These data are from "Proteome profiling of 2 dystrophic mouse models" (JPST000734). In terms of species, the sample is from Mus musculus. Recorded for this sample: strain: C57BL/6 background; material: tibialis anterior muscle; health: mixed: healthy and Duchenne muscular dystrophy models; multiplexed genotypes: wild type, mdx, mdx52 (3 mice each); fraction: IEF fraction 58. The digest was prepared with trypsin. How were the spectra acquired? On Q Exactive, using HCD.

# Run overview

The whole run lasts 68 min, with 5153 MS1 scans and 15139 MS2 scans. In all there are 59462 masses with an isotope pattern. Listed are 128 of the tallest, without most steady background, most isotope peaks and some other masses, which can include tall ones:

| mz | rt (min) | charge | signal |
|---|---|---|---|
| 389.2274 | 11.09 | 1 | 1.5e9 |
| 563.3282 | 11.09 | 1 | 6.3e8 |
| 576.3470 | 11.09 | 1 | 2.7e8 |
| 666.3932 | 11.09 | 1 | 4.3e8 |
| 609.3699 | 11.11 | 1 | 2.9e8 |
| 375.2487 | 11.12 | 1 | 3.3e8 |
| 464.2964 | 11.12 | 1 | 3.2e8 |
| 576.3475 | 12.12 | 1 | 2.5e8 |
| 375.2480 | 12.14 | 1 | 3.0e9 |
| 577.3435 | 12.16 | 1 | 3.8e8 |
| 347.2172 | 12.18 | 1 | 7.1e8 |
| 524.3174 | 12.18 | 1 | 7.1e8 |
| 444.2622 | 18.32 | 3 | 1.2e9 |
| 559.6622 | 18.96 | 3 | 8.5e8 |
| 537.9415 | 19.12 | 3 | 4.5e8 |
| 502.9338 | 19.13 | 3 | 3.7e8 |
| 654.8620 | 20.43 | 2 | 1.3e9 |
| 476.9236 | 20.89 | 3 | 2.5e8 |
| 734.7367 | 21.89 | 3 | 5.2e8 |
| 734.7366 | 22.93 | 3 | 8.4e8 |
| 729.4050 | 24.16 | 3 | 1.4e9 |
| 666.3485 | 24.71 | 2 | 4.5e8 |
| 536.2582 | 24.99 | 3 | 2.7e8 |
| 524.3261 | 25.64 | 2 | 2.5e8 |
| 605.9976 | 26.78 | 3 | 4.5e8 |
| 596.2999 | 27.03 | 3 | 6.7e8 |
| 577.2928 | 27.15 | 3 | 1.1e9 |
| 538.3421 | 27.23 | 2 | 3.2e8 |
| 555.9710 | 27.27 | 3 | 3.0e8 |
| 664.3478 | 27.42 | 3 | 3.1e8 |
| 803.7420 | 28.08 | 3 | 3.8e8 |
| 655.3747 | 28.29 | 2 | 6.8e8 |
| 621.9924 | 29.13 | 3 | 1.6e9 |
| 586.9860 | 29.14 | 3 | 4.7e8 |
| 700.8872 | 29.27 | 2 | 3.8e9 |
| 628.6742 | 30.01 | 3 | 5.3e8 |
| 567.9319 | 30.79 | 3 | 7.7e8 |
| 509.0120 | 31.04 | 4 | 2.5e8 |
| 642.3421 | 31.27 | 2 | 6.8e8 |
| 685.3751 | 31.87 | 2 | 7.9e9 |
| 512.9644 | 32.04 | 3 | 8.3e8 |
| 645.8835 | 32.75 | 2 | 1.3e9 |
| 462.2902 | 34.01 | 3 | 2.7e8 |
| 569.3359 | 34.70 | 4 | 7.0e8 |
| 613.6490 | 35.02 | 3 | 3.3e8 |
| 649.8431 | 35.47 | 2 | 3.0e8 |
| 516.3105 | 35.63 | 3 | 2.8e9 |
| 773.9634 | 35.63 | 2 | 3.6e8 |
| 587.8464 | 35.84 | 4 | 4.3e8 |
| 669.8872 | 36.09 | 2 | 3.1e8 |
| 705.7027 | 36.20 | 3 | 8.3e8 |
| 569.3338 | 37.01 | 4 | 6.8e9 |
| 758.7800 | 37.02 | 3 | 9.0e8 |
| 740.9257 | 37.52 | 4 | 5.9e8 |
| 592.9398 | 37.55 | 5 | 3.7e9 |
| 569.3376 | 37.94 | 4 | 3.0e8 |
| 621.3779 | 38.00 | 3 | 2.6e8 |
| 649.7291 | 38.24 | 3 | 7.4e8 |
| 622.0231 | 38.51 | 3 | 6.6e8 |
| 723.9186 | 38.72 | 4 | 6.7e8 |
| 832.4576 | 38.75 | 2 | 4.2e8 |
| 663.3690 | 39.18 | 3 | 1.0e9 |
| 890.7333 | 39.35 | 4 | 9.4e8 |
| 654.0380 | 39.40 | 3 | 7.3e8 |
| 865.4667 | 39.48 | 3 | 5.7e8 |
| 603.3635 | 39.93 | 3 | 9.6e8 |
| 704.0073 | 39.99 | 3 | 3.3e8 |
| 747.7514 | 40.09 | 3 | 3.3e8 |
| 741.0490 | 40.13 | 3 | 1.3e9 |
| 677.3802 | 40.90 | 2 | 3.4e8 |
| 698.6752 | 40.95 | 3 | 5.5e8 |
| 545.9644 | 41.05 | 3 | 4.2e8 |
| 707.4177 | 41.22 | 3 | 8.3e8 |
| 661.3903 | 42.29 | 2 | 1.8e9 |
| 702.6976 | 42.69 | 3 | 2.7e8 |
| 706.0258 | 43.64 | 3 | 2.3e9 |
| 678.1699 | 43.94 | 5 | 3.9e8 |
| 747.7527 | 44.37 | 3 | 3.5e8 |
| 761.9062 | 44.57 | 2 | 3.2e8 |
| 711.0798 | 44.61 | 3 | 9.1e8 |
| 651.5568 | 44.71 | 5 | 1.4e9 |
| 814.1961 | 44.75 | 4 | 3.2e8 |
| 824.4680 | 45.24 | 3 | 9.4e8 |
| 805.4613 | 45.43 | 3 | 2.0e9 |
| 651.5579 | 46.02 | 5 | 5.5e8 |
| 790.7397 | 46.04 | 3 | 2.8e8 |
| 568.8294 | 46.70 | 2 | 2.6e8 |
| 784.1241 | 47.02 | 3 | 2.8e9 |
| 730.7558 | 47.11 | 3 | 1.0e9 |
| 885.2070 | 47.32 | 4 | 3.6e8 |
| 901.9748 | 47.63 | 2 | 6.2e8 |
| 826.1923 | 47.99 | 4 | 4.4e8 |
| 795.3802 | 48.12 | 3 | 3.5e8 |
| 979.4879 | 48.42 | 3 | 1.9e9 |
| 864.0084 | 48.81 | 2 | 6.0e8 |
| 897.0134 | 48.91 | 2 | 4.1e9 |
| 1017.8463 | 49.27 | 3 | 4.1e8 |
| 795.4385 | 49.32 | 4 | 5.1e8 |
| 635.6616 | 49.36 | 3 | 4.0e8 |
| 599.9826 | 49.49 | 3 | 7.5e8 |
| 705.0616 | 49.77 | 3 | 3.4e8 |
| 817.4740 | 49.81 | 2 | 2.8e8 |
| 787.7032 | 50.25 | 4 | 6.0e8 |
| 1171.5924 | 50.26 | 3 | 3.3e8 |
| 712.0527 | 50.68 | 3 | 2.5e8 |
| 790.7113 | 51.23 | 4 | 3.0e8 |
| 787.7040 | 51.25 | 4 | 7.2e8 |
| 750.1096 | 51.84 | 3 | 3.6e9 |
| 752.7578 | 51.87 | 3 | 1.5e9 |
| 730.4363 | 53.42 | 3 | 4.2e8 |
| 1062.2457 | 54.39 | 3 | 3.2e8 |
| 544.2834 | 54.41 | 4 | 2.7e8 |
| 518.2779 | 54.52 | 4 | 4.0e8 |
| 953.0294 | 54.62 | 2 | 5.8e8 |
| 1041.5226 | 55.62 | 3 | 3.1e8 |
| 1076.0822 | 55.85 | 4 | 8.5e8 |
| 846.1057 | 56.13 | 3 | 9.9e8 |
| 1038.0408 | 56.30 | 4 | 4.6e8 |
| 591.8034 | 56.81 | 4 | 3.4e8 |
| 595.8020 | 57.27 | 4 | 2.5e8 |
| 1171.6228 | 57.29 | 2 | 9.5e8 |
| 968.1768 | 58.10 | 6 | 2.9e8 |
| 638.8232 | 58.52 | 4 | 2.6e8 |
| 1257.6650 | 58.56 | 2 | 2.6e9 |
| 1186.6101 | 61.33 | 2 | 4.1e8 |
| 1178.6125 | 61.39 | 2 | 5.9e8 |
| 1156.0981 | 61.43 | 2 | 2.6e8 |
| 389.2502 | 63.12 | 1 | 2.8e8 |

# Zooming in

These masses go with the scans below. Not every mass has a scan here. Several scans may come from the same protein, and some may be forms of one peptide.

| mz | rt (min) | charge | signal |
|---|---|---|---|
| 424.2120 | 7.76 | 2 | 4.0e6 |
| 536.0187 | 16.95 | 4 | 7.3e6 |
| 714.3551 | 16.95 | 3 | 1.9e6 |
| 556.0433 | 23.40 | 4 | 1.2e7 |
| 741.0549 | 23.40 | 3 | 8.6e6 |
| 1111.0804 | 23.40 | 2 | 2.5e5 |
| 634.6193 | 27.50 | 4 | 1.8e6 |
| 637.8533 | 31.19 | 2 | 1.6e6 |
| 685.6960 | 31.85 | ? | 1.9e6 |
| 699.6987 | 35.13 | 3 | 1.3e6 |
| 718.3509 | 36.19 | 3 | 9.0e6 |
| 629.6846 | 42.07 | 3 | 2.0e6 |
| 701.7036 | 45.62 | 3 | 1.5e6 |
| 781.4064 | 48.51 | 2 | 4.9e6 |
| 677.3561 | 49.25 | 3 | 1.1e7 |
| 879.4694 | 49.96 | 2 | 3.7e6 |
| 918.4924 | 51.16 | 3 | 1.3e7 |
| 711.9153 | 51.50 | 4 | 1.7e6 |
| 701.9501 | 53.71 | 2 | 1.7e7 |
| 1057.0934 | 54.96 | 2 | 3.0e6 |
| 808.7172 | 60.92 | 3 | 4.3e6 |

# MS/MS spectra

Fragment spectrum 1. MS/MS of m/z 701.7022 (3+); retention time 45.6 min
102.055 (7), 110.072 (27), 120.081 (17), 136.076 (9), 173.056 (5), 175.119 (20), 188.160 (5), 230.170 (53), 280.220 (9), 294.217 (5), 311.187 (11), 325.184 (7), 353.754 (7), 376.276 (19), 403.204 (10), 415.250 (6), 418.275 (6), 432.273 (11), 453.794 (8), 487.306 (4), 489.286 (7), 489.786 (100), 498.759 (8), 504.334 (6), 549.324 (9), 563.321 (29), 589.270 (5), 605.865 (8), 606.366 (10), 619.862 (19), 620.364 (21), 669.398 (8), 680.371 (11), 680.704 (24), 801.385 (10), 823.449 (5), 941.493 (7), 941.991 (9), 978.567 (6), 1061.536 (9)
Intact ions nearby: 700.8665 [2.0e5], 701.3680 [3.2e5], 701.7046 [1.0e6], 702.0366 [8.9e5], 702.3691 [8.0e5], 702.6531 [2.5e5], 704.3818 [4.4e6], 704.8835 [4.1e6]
Assignment: (tmt)-K(tmt)FEDFLVSM(ox)ENNR [99%]
Fragment ions: 102.055 [E immonium], 120.081 [F immonium], 175.119 [y1], 230.170 [cleaved tag], 294.217 [b1++], 403.204 [y3], 432.273 [b3++], 489.786 [b4++], 563.321 [b5++], 619.862 [b6++], 620.364 [b6++ isotope], 669.398 [b7++], 680.371 [precursor-CH4SO+++], 680.704 [precursor-CH4SO+++ isotope], 801.385 [y7-CH4SO], 978.567 [b4], 1061.536 [y9-CH4SO]

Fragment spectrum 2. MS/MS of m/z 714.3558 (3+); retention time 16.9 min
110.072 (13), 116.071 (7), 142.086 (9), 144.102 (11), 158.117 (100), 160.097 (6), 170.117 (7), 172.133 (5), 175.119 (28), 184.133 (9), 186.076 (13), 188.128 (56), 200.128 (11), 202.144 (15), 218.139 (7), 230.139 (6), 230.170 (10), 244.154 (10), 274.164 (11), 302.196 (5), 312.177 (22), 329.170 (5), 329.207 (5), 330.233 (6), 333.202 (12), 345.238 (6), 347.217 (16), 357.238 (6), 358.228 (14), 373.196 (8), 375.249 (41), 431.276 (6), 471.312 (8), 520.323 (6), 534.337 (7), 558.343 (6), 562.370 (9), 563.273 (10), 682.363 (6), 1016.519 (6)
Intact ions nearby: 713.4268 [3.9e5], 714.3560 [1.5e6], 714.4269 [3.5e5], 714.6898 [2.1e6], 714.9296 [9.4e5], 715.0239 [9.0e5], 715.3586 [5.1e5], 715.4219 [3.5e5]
Assignment: (tmt)-QLSQQSDGDRDLQEHR [90%]
Fragment ions: 110.072 [H immonium], 175.119 [y1], 230.170 [cleaved tag], 312.177 [y2], 330.233 [a1], 358.228 [b1], 471.312 [b2], 558.343 [b3], 563.273 [y9++], 682.363 [y5], 1016.519 [b7]

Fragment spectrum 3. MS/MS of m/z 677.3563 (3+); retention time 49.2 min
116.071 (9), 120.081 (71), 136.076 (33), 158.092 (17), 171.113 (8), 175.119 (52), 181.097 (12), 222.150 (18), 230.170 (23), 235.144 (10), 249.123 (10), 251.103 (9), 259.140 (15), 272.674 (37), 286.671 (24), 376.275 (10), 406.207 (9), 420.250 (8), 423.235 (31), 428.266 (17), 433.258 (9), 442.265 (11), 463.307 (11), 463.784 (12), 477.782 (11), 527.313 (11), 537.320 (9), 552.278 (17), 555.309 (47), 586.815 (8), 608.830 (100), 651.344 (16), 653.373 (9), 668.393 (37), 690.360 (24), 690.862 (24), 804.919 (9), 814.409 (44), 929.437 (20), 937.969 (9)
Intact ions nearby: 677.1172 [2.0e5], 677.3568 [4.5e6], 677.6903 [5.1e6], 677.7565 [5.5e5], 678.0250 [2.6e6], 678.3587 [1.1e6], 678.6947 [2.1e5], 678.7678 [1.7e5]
Assignment: (tmt)-GRELPTAFDYVEFTR [99%]
Fragment ions: 120.081 [F immonium], 136.076 [Y immonium], 158.092 [y1-NH3], 175.119 [y1], 222.150 [b2++], 230.170 [cleaved tag], 249.123 [internal FT], 259.140 [y2-NH3], 286.671 [b3++], 406.207 [y3-NH3], 423.235 [y3], 433.258 [b6-H2O++], 442.265 [b6++], 477.782 [b7++], 552.278 [y4], 555.309 [b3-NH3], 608.830 [b9++], 651.344 [y5], 668.393 [b4-NH3], 690.360 [b10++], 690.862 [b10++ isotope], 814.409 [y6], 929.437 [y7]

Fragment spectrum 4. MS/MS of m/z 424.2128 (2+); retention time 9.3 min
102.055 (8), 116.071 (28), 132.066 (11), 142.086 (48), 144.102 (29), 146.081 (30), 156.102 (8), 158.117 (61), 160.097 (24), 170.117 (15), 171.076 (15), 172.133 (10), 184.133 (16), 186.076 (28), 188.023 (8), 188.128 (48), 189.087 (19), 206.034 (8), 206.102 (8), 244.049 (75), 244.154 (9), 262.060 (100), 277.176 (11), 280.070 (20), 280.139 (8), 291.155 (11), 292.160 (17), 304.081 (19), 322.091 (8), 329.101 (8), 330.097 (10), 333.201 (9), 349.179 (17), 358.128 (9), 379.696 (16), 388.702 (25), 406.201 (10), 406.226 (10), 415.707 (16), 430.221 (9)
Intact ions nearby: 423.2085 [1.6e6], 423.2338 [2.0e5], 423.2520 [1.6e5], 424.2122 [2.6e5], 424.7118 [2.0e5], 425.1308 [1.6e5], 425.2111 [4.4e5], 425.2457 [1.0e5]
Assignment: no reliable match

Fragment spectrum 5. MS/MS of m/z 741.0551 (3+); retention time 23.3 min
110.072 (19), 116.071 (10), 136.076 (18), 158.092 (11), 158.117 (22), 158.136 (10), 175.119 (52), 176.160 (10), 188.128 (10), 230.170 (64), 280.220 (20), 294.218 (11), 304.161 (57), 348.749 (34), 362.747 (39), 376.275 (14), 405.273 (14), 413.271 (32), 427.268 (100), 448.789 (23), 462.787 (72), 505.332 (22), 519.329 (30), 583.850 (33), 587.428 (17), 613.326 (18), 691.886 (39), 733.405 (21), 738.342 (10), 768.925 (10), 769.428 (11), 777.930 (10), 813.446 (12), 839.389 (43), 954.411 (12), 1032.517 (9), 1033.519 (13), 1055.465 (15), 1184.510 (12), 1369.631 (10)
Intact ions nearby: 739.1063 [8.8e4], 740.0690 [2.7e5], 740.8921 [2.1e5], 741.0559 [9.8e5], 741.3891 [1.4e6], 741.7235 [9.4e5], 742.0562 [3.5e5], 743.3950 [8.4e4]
Assignment: (tmt)-K(tmt)HEAIETDTAAYEER [99%]
Fragment ions: 110.072 [H immonium], 136.076 [Y immonium], 158.092 [y1-NH3], 175.119 [y1], 230.170 [cleaved tag], 294.218 [b1++], 304.161 [y2], 362.747 [b2++], 427.268 [b3++], 462.787 [b4++], 519.329 [b5++], 583.850 [b6++], 587.428 [b1], 691.886 [b8++], 733.405 [b9-H2O++], 738.342 [y6], 768.925 [b10-H2O++], 769.428 [b10-H2O++ isotope], 777.930 [b10++], 813.446 [b11++], 839.389 [y7], 954.411 [y8], 1055.465 [y9], 1184.510 [y10]

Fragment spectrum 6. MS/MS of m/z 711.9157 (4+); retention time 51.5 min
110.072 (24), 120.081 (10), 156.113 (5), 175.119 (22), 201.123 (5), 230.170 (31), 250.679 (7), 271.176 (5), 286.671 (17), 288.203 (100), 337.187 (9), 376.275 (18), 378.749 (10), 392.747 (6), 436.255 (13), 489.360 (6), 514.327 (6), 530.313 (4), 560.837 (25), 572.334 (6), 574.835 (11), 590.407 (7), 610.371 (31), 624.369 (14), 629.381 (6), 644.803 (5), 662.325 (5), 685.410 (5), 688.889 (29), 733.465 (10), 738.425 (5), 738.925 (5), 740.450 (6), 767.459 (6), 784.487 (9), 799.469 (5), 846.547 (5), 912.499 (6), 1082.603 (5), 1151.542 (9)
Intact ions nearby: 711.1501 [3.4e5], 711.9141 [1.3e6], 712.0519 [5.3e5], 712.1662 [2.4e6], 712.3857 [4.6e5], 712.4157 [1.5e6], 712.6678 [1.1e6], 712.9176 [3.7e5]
Assignment: (tmt)-ARDIVPGD(-h2o)IVEVAVGDK(tmt)VPADIR [25%]; else (tmt)-ARDIVPGD(-h2o)IVEVAVGDK(tmt)VPADLR [10%]; else other [65%]
Fragment ions under the best match: 175.119 [y1], 230.170 [cleaved tag], 271.176 [y2-NH3], 286.671 [b3++], 288.203 [y2], 392.747 [b5++], 514.327 [y7++], 530.313 [internal GDK(tmt)], 572.334 [b3], 574.835 [b9++], 624.369 [b10++], 629.381 [internal VGDK(tmt)], 688.889 [b11++], 738.425 [b12++], 738.925 [b12++ isotope], 767.459 [b5-NH3], 784.487 [b5]

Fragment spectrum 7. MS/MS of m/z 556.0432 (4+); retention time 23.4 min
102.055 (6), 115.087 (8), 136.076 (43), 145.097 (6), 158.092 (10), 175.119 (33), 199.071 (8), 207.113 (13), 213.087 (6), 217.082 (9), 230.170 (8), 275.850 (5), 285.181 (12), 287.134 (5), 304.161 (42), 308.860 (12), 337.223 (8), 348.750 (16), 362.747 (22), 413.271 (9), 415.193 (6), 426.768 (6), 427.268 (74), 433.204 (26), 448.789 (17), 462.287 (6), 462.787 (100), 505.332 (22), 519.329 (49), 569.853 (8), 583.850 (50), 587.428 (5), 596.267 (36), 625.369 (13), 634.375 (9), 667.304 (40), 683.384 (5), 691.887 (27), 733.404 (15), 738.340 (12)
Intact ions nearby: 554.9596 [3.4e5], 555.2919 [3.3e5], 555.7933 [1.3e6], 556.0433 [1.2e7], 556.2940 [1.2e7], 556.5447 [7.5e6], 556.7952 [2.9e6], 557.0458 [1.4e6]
Same neutral mass as scan 5, in a different charge state and at about the same time. Recurring here: that scan's b3++, b4++, b5++, b6++, b8++, y1, y2 and y6.
Assignment: (tmt)-K(tmt)HEAIETDTAAYEER [99%]
Fragment ions: 102.055 [E immonium], 136.076 [Y immonium], 158.092 [y1-NH3], 175.119 [y1], 199.071 [internal TD-H2O], 217.082 [internal TD], 230.170 [cleaved tag], 285.181 [b3+++], 287.134 [y2-NH3], 304.161 [y2], 308.860 [b4+++], 362.747 [b2++], 415.193 [y3-H2O], 427.268 [b3++], 433.204 [y3], 462.787 [b4++], 519.329 [b5++], 583.850 [b6++], 587.428 [b1], 596.267 [y4], 625.369 [b7-H2O++], 634.375 [b7++], 667.304 [y5], 691.887 [b8++], 733.404 [b9-H2O++], 738.340 [y6]

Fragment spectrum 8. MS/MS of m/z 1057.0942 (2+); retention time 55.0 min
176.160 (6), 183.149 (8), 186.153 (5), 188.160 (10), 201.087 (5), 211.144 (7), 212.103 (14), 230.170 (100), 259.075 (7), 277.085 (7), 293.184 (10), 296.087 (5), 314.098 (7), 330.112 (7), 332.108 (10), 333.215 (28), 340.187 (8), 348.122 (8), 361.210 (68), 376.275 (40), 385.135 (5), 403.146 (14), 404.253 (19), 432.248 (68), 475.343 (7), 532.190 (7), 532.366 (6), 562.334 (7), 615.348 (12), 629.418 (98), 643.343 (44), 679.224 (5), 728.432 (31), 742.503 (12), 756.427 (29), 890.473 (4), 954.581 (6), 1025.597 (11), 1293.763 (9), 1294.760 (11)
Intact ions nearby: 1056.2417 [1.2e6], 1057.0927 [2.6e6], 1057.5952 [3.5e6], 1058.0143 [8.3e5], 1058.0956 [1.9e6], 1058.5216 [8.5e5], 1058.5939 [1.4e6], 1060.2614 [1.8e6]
Assignment: (tmt)-MAPNIPLEM(ox)ELPGVK(tmt) [99%]
Fragment ions: 183.149 [internal IP-CO], 211.144 [internal IP], 212.103 [internal PN], 230.170 [cleaved tag], 259.075 [internal EM(ox)-H2O], 277.085 [internal EM(ox)], 333.215 [a1], 340.187 [internal PLE], 361.210 [b1], 376.275 [y1], 404.253 [a2], 432.248 [b2], 475.343 [y2], 532.366 [y3], 615.348 [a4], 629.418 [y4], 643.343 [b4], 728.432 [a5], 742.503 [y5], 756.427 [b5], 954.581 [y7-CH4SO], 1293.763 [y10-CH4SO], 1294.760 [y10-CH4SO isotope]

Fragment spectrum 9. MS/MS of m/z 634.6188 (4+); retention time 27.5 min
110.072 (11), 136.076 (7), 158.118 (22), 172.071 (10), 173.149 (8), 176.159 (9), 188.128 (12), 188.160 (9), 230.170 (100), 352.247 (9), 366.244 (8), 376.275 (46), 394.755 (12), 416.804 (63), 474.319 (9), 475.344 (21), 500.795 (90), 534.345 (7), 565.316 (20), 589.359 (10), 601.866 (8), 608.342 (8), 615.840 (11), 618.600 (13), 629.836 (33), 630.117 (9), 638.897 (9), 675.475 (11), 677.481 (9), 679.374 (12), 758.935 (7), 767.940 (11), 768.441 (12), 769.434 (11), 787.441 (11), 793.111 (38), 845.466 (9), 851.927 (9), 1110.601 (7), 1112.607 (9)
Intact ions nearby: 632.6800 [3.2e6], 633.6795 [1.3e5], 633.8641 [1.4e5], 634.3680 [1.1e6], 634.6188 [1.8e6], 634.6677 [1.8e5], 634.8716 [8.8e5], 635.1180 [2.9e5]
Assignment: (tmt)-GK(tmt)SGPDEEVTEDK(tmt)VK(tmt) isolated at M+1 [99%]
Fragment ions: 230.170 [cleaved tag], 366.244 [b3++], 376.275 [y1], 394.755 [b4++], 416.804 [y3++], 474.319 [y4++], 475.344 [y2], 500.795 [b6++], 565.316 [b7++], 589.359 [y6++], 629.836 [b8++], 638.897 [y7++], 679.374 [b9++], 758.935 [y9-H2O++], 767.940 [y9++], 768.441 [y9++ isotope], 851.927 [b12++], 1112.607 [b7-NH3]

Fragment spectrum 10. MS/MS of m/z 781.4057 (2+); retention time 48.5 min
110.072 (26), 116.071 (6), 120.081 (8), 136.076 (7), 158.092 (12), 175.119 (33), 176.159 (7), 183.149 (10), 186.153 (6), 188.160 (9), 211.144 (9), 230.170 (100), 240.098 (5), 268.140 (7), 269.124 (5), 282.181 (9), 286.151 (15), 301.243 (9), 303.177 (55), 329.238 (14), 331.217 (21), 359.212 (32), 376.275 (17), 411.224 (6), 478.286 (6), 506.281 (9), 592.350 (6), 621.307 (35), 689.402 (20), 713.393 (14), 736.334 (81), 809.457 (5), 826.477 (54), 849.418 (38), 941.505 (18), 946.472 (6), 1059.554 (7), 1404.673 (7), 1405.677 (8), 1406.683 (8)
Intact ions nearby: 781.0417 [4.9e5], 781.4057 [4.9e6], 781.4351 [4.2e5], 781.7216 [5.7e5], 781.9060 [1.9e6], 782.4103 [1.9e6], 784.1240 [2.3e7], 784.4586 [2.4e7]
Assignment: (tmt)-EFDDLPLAEQR [99%]
Fragment ions: 120.081 [F immonium], 158.092 [y1-NH3], 175.119 [y1], 183.149 [internal LP-CO], 211.144 [internal LP], 230.170 [cleaved tag], 282.181 [internal PLA], 286.151 [y2-NH3], 303.177 [y2], 331.217 [a1], 359.212 [b1], 411.224 [internal PLAE], 478.286 [a2], 506.281 [b2], 621.307 [b3], 713.393 [y6], 736.334 [b4], 809.457 [y7-NH3], 826.477 [y7], 849.418 [b5], 941.505 [y8], 946.472 [b6], 1059.554 [b7]

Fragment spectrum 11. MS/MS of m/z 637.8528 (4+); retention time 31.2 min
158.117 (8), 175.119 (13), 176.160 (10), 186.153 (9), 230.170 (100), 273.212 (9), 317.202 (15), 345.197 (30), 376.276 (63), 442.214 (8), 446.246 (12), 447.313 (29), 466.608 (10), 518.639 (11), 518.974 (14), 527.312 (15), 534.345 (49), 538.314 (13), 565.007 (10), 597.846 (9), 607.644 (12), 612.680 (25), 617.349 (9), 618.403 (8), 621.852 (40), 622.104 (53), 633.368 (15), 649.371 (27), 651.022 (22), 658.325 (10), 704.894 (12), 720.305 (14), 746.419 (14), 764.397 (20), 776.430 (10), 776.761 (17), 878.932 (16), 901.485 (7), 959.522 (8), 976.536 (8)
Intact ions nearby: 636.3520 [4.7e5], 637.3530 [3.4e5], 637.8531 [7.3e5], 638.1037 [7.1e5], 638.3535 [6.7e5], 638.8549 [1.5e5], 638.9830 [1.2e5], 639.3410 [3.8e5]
Assignment: (tmt)-DTPPK(tmt)RE(me)EM(ox)VLDDSAK(tmt) [40%]; else (tmt)-DTPPK(tmt)REE(me)M(ox)VLDDSAK(tmt) [40%]; else (tmt)-DTPPK(tmt)R(me)EEM(ox)VLDDSAK(tmt) [5%]
Fragment ions under the best match: 230.170 [cleaved tag], 317.202 [a1], 345.197 [b1], 376.276 [y1], 446.246 [b2], 447.313 [y2], 534.345 [y3], 621.852 [precursor-CH4SO++++], 622.104 [precursor-CH4SO++++ isotope], 649.371 [y4], 704.894 [b8-NH3++], 764.397 [y5], 959.522 [y7-NH3]

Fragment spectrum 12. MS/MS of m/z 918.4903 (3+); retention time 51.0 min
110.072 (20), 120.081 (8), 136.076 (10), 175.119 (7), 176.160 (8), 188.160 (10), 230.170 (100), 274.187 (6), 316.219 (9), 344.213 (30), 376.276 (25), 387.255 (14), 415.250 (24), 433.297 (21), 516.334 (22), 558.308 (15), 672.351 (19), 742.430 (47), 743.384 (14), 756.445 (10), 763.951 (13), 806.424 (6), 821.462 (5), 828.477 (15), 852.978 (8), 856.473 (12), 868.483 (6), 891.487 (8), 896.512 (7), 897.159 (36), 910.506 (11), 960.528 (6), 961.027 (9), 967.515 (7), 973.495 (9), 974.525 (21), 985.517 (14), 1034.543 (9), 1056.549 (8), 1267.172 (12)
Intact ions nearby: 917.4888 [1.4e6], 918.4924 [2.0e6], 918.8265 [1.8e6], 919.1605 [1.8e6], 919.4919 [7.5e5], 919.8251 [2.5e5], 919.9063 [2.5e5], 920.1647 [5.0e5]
Assignment: (tmt)-NAE(me)NAIEALK(tmt)EYEPEM(ox)GK(tmt) [85%]; else (tmt)-NAE(me)NAIEALK(tmt)EYEP(ox)EMGK(tmt) [5%]
Fragment ions under the best match: 136.076 [Y immonium], 230.170 [cleaved tag], 316.219 [a1], 344.213 [b1], 376.276 [y1], 387.255 [a2], 415.250 [b2], 433.297 [y2], 516.334 [y3-CH4SO], 558.308 [b3], 672.351 [b4], 742.430 [y5-CH4SO], 743.384 [b5], 763.951 [b10++], 806.424 [y5], 828.477 [b11++], 856.473 [b6], 897.159 [precursor-CH4SO+++], 974.525 [b13++], 985.517 [b7], 1056.549 [b8]

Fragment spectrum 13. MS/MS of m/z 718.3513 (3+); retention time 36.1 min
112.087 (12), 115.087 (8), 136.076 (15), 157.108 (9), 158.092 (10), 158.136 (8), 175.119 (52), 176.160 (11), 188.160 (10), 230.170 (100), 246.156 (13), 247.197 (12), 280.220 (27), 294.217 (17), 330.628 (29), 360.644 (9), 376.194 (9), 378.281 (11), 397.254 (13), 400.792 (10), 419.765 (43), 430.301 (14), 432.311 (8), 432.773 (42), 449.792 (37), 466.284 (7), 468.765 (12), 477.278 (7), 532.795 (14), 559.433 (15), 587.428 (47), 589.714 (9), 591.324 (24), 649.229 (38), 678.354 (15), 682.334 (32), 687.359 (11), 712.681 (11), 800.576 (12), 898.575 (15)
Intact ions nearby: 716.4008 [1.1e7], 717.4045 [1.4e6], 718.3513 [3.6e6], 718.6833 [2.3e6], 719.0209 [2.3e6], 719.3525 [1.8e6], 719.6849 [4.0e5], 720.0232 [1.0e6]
Assignment: (tmt)-K(tmt)PVDQYEDC(cam)YLAR with a calcium ion in place of two protons (+37.947 Da) (unlocalised) [40%]; else other [60%]
Fragment ions: 112.087 [R-NH3 immonium], 136.076 [Y immonium], 157.108 [y1-H2O], 158.092 [y1-NH3], 175.119 [y1], 230.170 [cleaved tag], 246.156 [y2], 294.217 [b1++], 449.792 [b4++], 559.433 [a1], 587.428 [b1], 682.334 [y5], 712.681 [precursor-NH3+++], 898.575 [b4]

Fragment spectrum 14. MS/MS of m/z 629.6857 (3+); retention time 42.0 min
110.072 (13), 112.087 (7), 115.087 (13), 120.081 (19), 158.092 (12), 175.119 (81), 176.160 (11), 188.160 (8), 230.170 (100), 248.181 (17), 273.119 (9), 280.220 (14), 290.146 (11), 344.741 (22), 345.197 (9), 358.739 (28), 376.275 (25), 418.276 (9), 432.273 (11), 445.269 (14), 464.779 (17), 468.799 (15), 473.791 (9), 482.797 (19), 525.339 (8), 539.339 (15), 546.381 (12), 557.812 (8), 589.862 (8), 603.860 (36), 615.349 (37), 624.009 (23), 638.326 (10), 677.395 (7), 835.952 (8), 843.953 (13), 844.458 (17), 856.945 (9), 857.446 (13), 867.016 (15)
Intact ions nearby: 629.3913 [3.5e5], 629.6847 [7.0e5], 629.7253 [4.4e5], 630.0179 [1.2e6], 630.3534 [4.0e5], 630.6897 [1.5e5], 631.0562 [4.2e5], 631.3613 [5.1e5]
Assignment: (tmt)-K(tmt)EFTLEFSRDR isolated at M+1 [90%]
Fragment ions: 112.087 [R-NH3 immonium], 120.081 [F immonium], 158.092 [y1-NH3], 175.119 [y1], 230.170 [cleaved tag], 273.119 [y2-NH3], 290.146 [y2], 358.739 [b2++], 432.273 [b3++], 473.791 [b4-H2O++], 482.797 [b4++], 539.339 [b5++], 603.860 [b6++], 677.395 [b7++]

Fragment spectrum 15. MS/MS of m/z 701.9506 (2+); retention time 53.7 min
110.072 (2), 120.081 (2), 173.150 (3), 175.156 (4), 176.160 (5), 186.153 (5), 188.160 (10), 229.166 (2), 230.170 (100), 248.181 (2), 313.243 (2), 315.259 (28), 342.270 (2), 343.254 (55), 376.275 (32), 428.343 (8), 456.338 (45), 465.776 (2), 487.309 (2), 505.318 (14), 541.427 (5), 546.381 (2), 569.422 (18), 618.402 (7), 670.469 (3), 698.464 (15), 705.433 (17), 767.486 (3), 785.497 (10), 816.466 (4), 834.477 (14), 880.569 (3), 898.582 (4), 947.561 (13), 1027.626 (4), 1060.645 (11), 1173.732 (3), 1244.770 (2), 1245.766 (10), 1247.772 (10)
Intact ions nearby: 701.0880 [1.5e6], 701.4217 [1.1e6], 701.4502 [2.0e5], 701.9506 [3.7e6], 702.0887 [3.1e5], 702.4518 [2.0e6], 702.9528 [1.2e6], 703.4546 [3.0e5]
Assignment: (tmt)-LLIESLEK(tmt) [99%]
Fragment ions: 230.170 [cleaved tag], 315.259 [a1], 343.254 [b1], 376.275 [y1], 428.343 [a2], 456.338 [b2], 487.309 [y2-H2O], 505.318 [y2], 541.427 [a3], 569.422 [b3], 618.402 [y3], 670.469 [a4], 698.464 [b4], 705.433 [y4], 767.486 [b5-H2O], 785.497 [b5], 816.466 [y5-H2O], 834.477 [y5], 880.569 [b6-H2O], 898.582 [b6], 947.561 [y6], 1027.626 [b7], 1060.645 [y7]

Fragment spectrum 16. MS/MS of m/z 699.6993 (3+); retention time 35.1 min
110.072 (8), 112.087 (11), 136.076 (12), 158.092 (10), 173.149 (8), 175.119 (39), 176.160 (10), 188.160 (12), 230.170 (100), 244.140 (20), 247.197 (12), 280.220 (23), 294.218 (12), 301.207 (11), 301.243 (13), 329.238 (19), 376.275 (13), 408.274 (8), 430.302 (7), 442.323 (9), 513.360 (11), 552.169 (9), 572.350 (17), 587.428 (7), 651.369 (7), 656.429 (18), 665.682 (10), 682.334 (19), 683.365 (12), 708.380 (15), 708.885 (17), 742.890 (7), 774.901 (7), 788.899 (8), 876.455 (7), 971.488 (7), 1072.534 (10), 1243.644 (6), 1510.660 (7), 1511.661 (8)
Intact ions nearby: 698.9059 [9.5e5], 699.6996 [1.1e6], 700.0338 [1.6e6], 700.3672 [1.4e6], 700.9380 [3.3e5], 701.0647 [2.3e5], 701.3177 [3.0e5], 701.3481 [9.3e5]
Assignment: (tmt)-K(tmt)PVD(-h2o)QYEDC(cam)YLAR [20%]; else (tmt)-K(tmt)PVDQYED(-h2o)C(cam)YLAR [15%]; else other [65%]
Fragment ions under the best match: 112.087 [R-NH3 immonium], 136.076 [Y immonium], 158.092 [y1-NH3], 175.119 [y1], 230.170 [cleaved tag], 294.218 [b1++], 587.428 [b1], 682.334 [y5], 708.380 [b8++], 708.885 [b8++ isotope], 1510.660 [y12], 1511.661 [y12 isotope]

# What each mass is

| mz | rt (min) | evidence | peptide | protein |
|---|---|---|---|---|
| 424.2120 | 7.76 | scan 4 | unlabelled | - |
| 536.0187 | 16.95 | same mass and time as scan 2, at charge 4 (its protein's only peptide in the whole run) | (tmt)-QLSQQSDGDRDLQEHR | Exoc8 (rests on one peptide) |
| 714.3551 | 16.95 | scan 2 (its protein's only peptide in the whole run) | (tmt)-QLSQQSDGDRDLQEHR | Exoc8 (rests on one peptide) |
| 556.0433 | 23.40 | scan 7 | (tmt)-K(tmt)HEAIETDTAAYEER | Sptb |
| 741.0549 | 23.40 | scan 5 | (tmt)-K(tmt)HEAIETDTAAYEER | Sptb |
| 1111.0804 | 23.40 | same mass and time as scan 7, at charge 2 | (tmt)-K(tmt)HEAIETDTAAYEER | Sptb |
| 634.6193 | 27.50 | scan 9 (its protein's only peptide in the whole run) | (tmt)-GK(tmt)SGPDEEVTEDK(tmt)VK(tmt) isolated at M+1 | Ank3 (rests on one peptide) |
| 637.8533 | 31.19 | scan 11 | (tmt)-DTPPK(tmt)RE(me)EM(ox)VLDDSAK(tmt) (site uncertain) | Atp2a1 |
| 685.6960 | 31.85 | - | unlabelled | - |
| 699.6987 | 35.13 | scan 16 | (tmt)-K(tmt)PVD(-h2o)QYEDC(cam)YLAR (only a guess) | Tf, if the peptide is right |
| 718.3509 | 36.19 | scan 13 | (tmt)-K(tmt)PVDQYEDC(cam)YLAR + a calcium ion in place of two protons (+37.947 Da) (site open) (only a guess) | Tf, if the peptide is right |
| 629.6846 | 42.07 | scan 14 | (tmt)-K(tmt)EFTLEFSRDR isolated at M+1 | Atp2a1 (or a close relative) |
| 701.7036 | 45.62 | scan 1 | (tmt)-K(tmt)FEDFLVSM(ox)ENNR | Sptb |
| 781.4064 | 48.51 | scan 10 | (tmt)-EFDDLPLAEQR | Atp2a1 |
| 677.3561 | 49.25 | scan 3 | (tmt)-GRELPTAFDYVEFTR | Sptan1 |
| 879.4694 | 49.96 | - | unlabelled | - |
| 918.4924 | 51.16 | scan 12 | (tmt)-NAE(me)NAIEALK(tmt)EYEPEM(ox)GK(tmt) (site uncertain) | Atp2a1 (or a close relative) |
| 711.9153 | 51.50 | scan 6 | (tmt)-ARDIVPGD(-h2o)IVEVAVGDK(tmt)VPADIR (only a guess) | Atp2a1 (or a close relative), if the peptide is right |
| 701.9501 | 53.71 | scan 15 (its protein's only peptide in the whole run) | (tmt)-LLIESLEK(tmt) | Tbc1d15 (rests on one peptide) |
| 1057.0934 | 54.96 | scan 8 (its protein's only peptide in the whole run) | (tmt)-MAPNIPLEM(ox)ELPGVK(tmt) | Pdlim3 (rests on one peptide) |
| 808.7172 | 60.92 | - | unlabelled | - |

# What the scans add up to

- Scans 1, 5 and 7: 2 peptides of Spectrin beta chain, erythrocytic (Sptb, P15508). These scans cover residues 455-469 and 1201-1213 of its 2128 residues.
- Scans 10, 11, 12 and 14: 4 peptides of Sarcoplasmic/endoplasmic reticulum calcium ATPase 1 (Atp2a1, Q8R429). These scans cover residues 111-128, 481-491, 568-583 and 657-667 of its 994 residues. 2 of the peptides could also come from a close relative. Scan 6 may belong here too.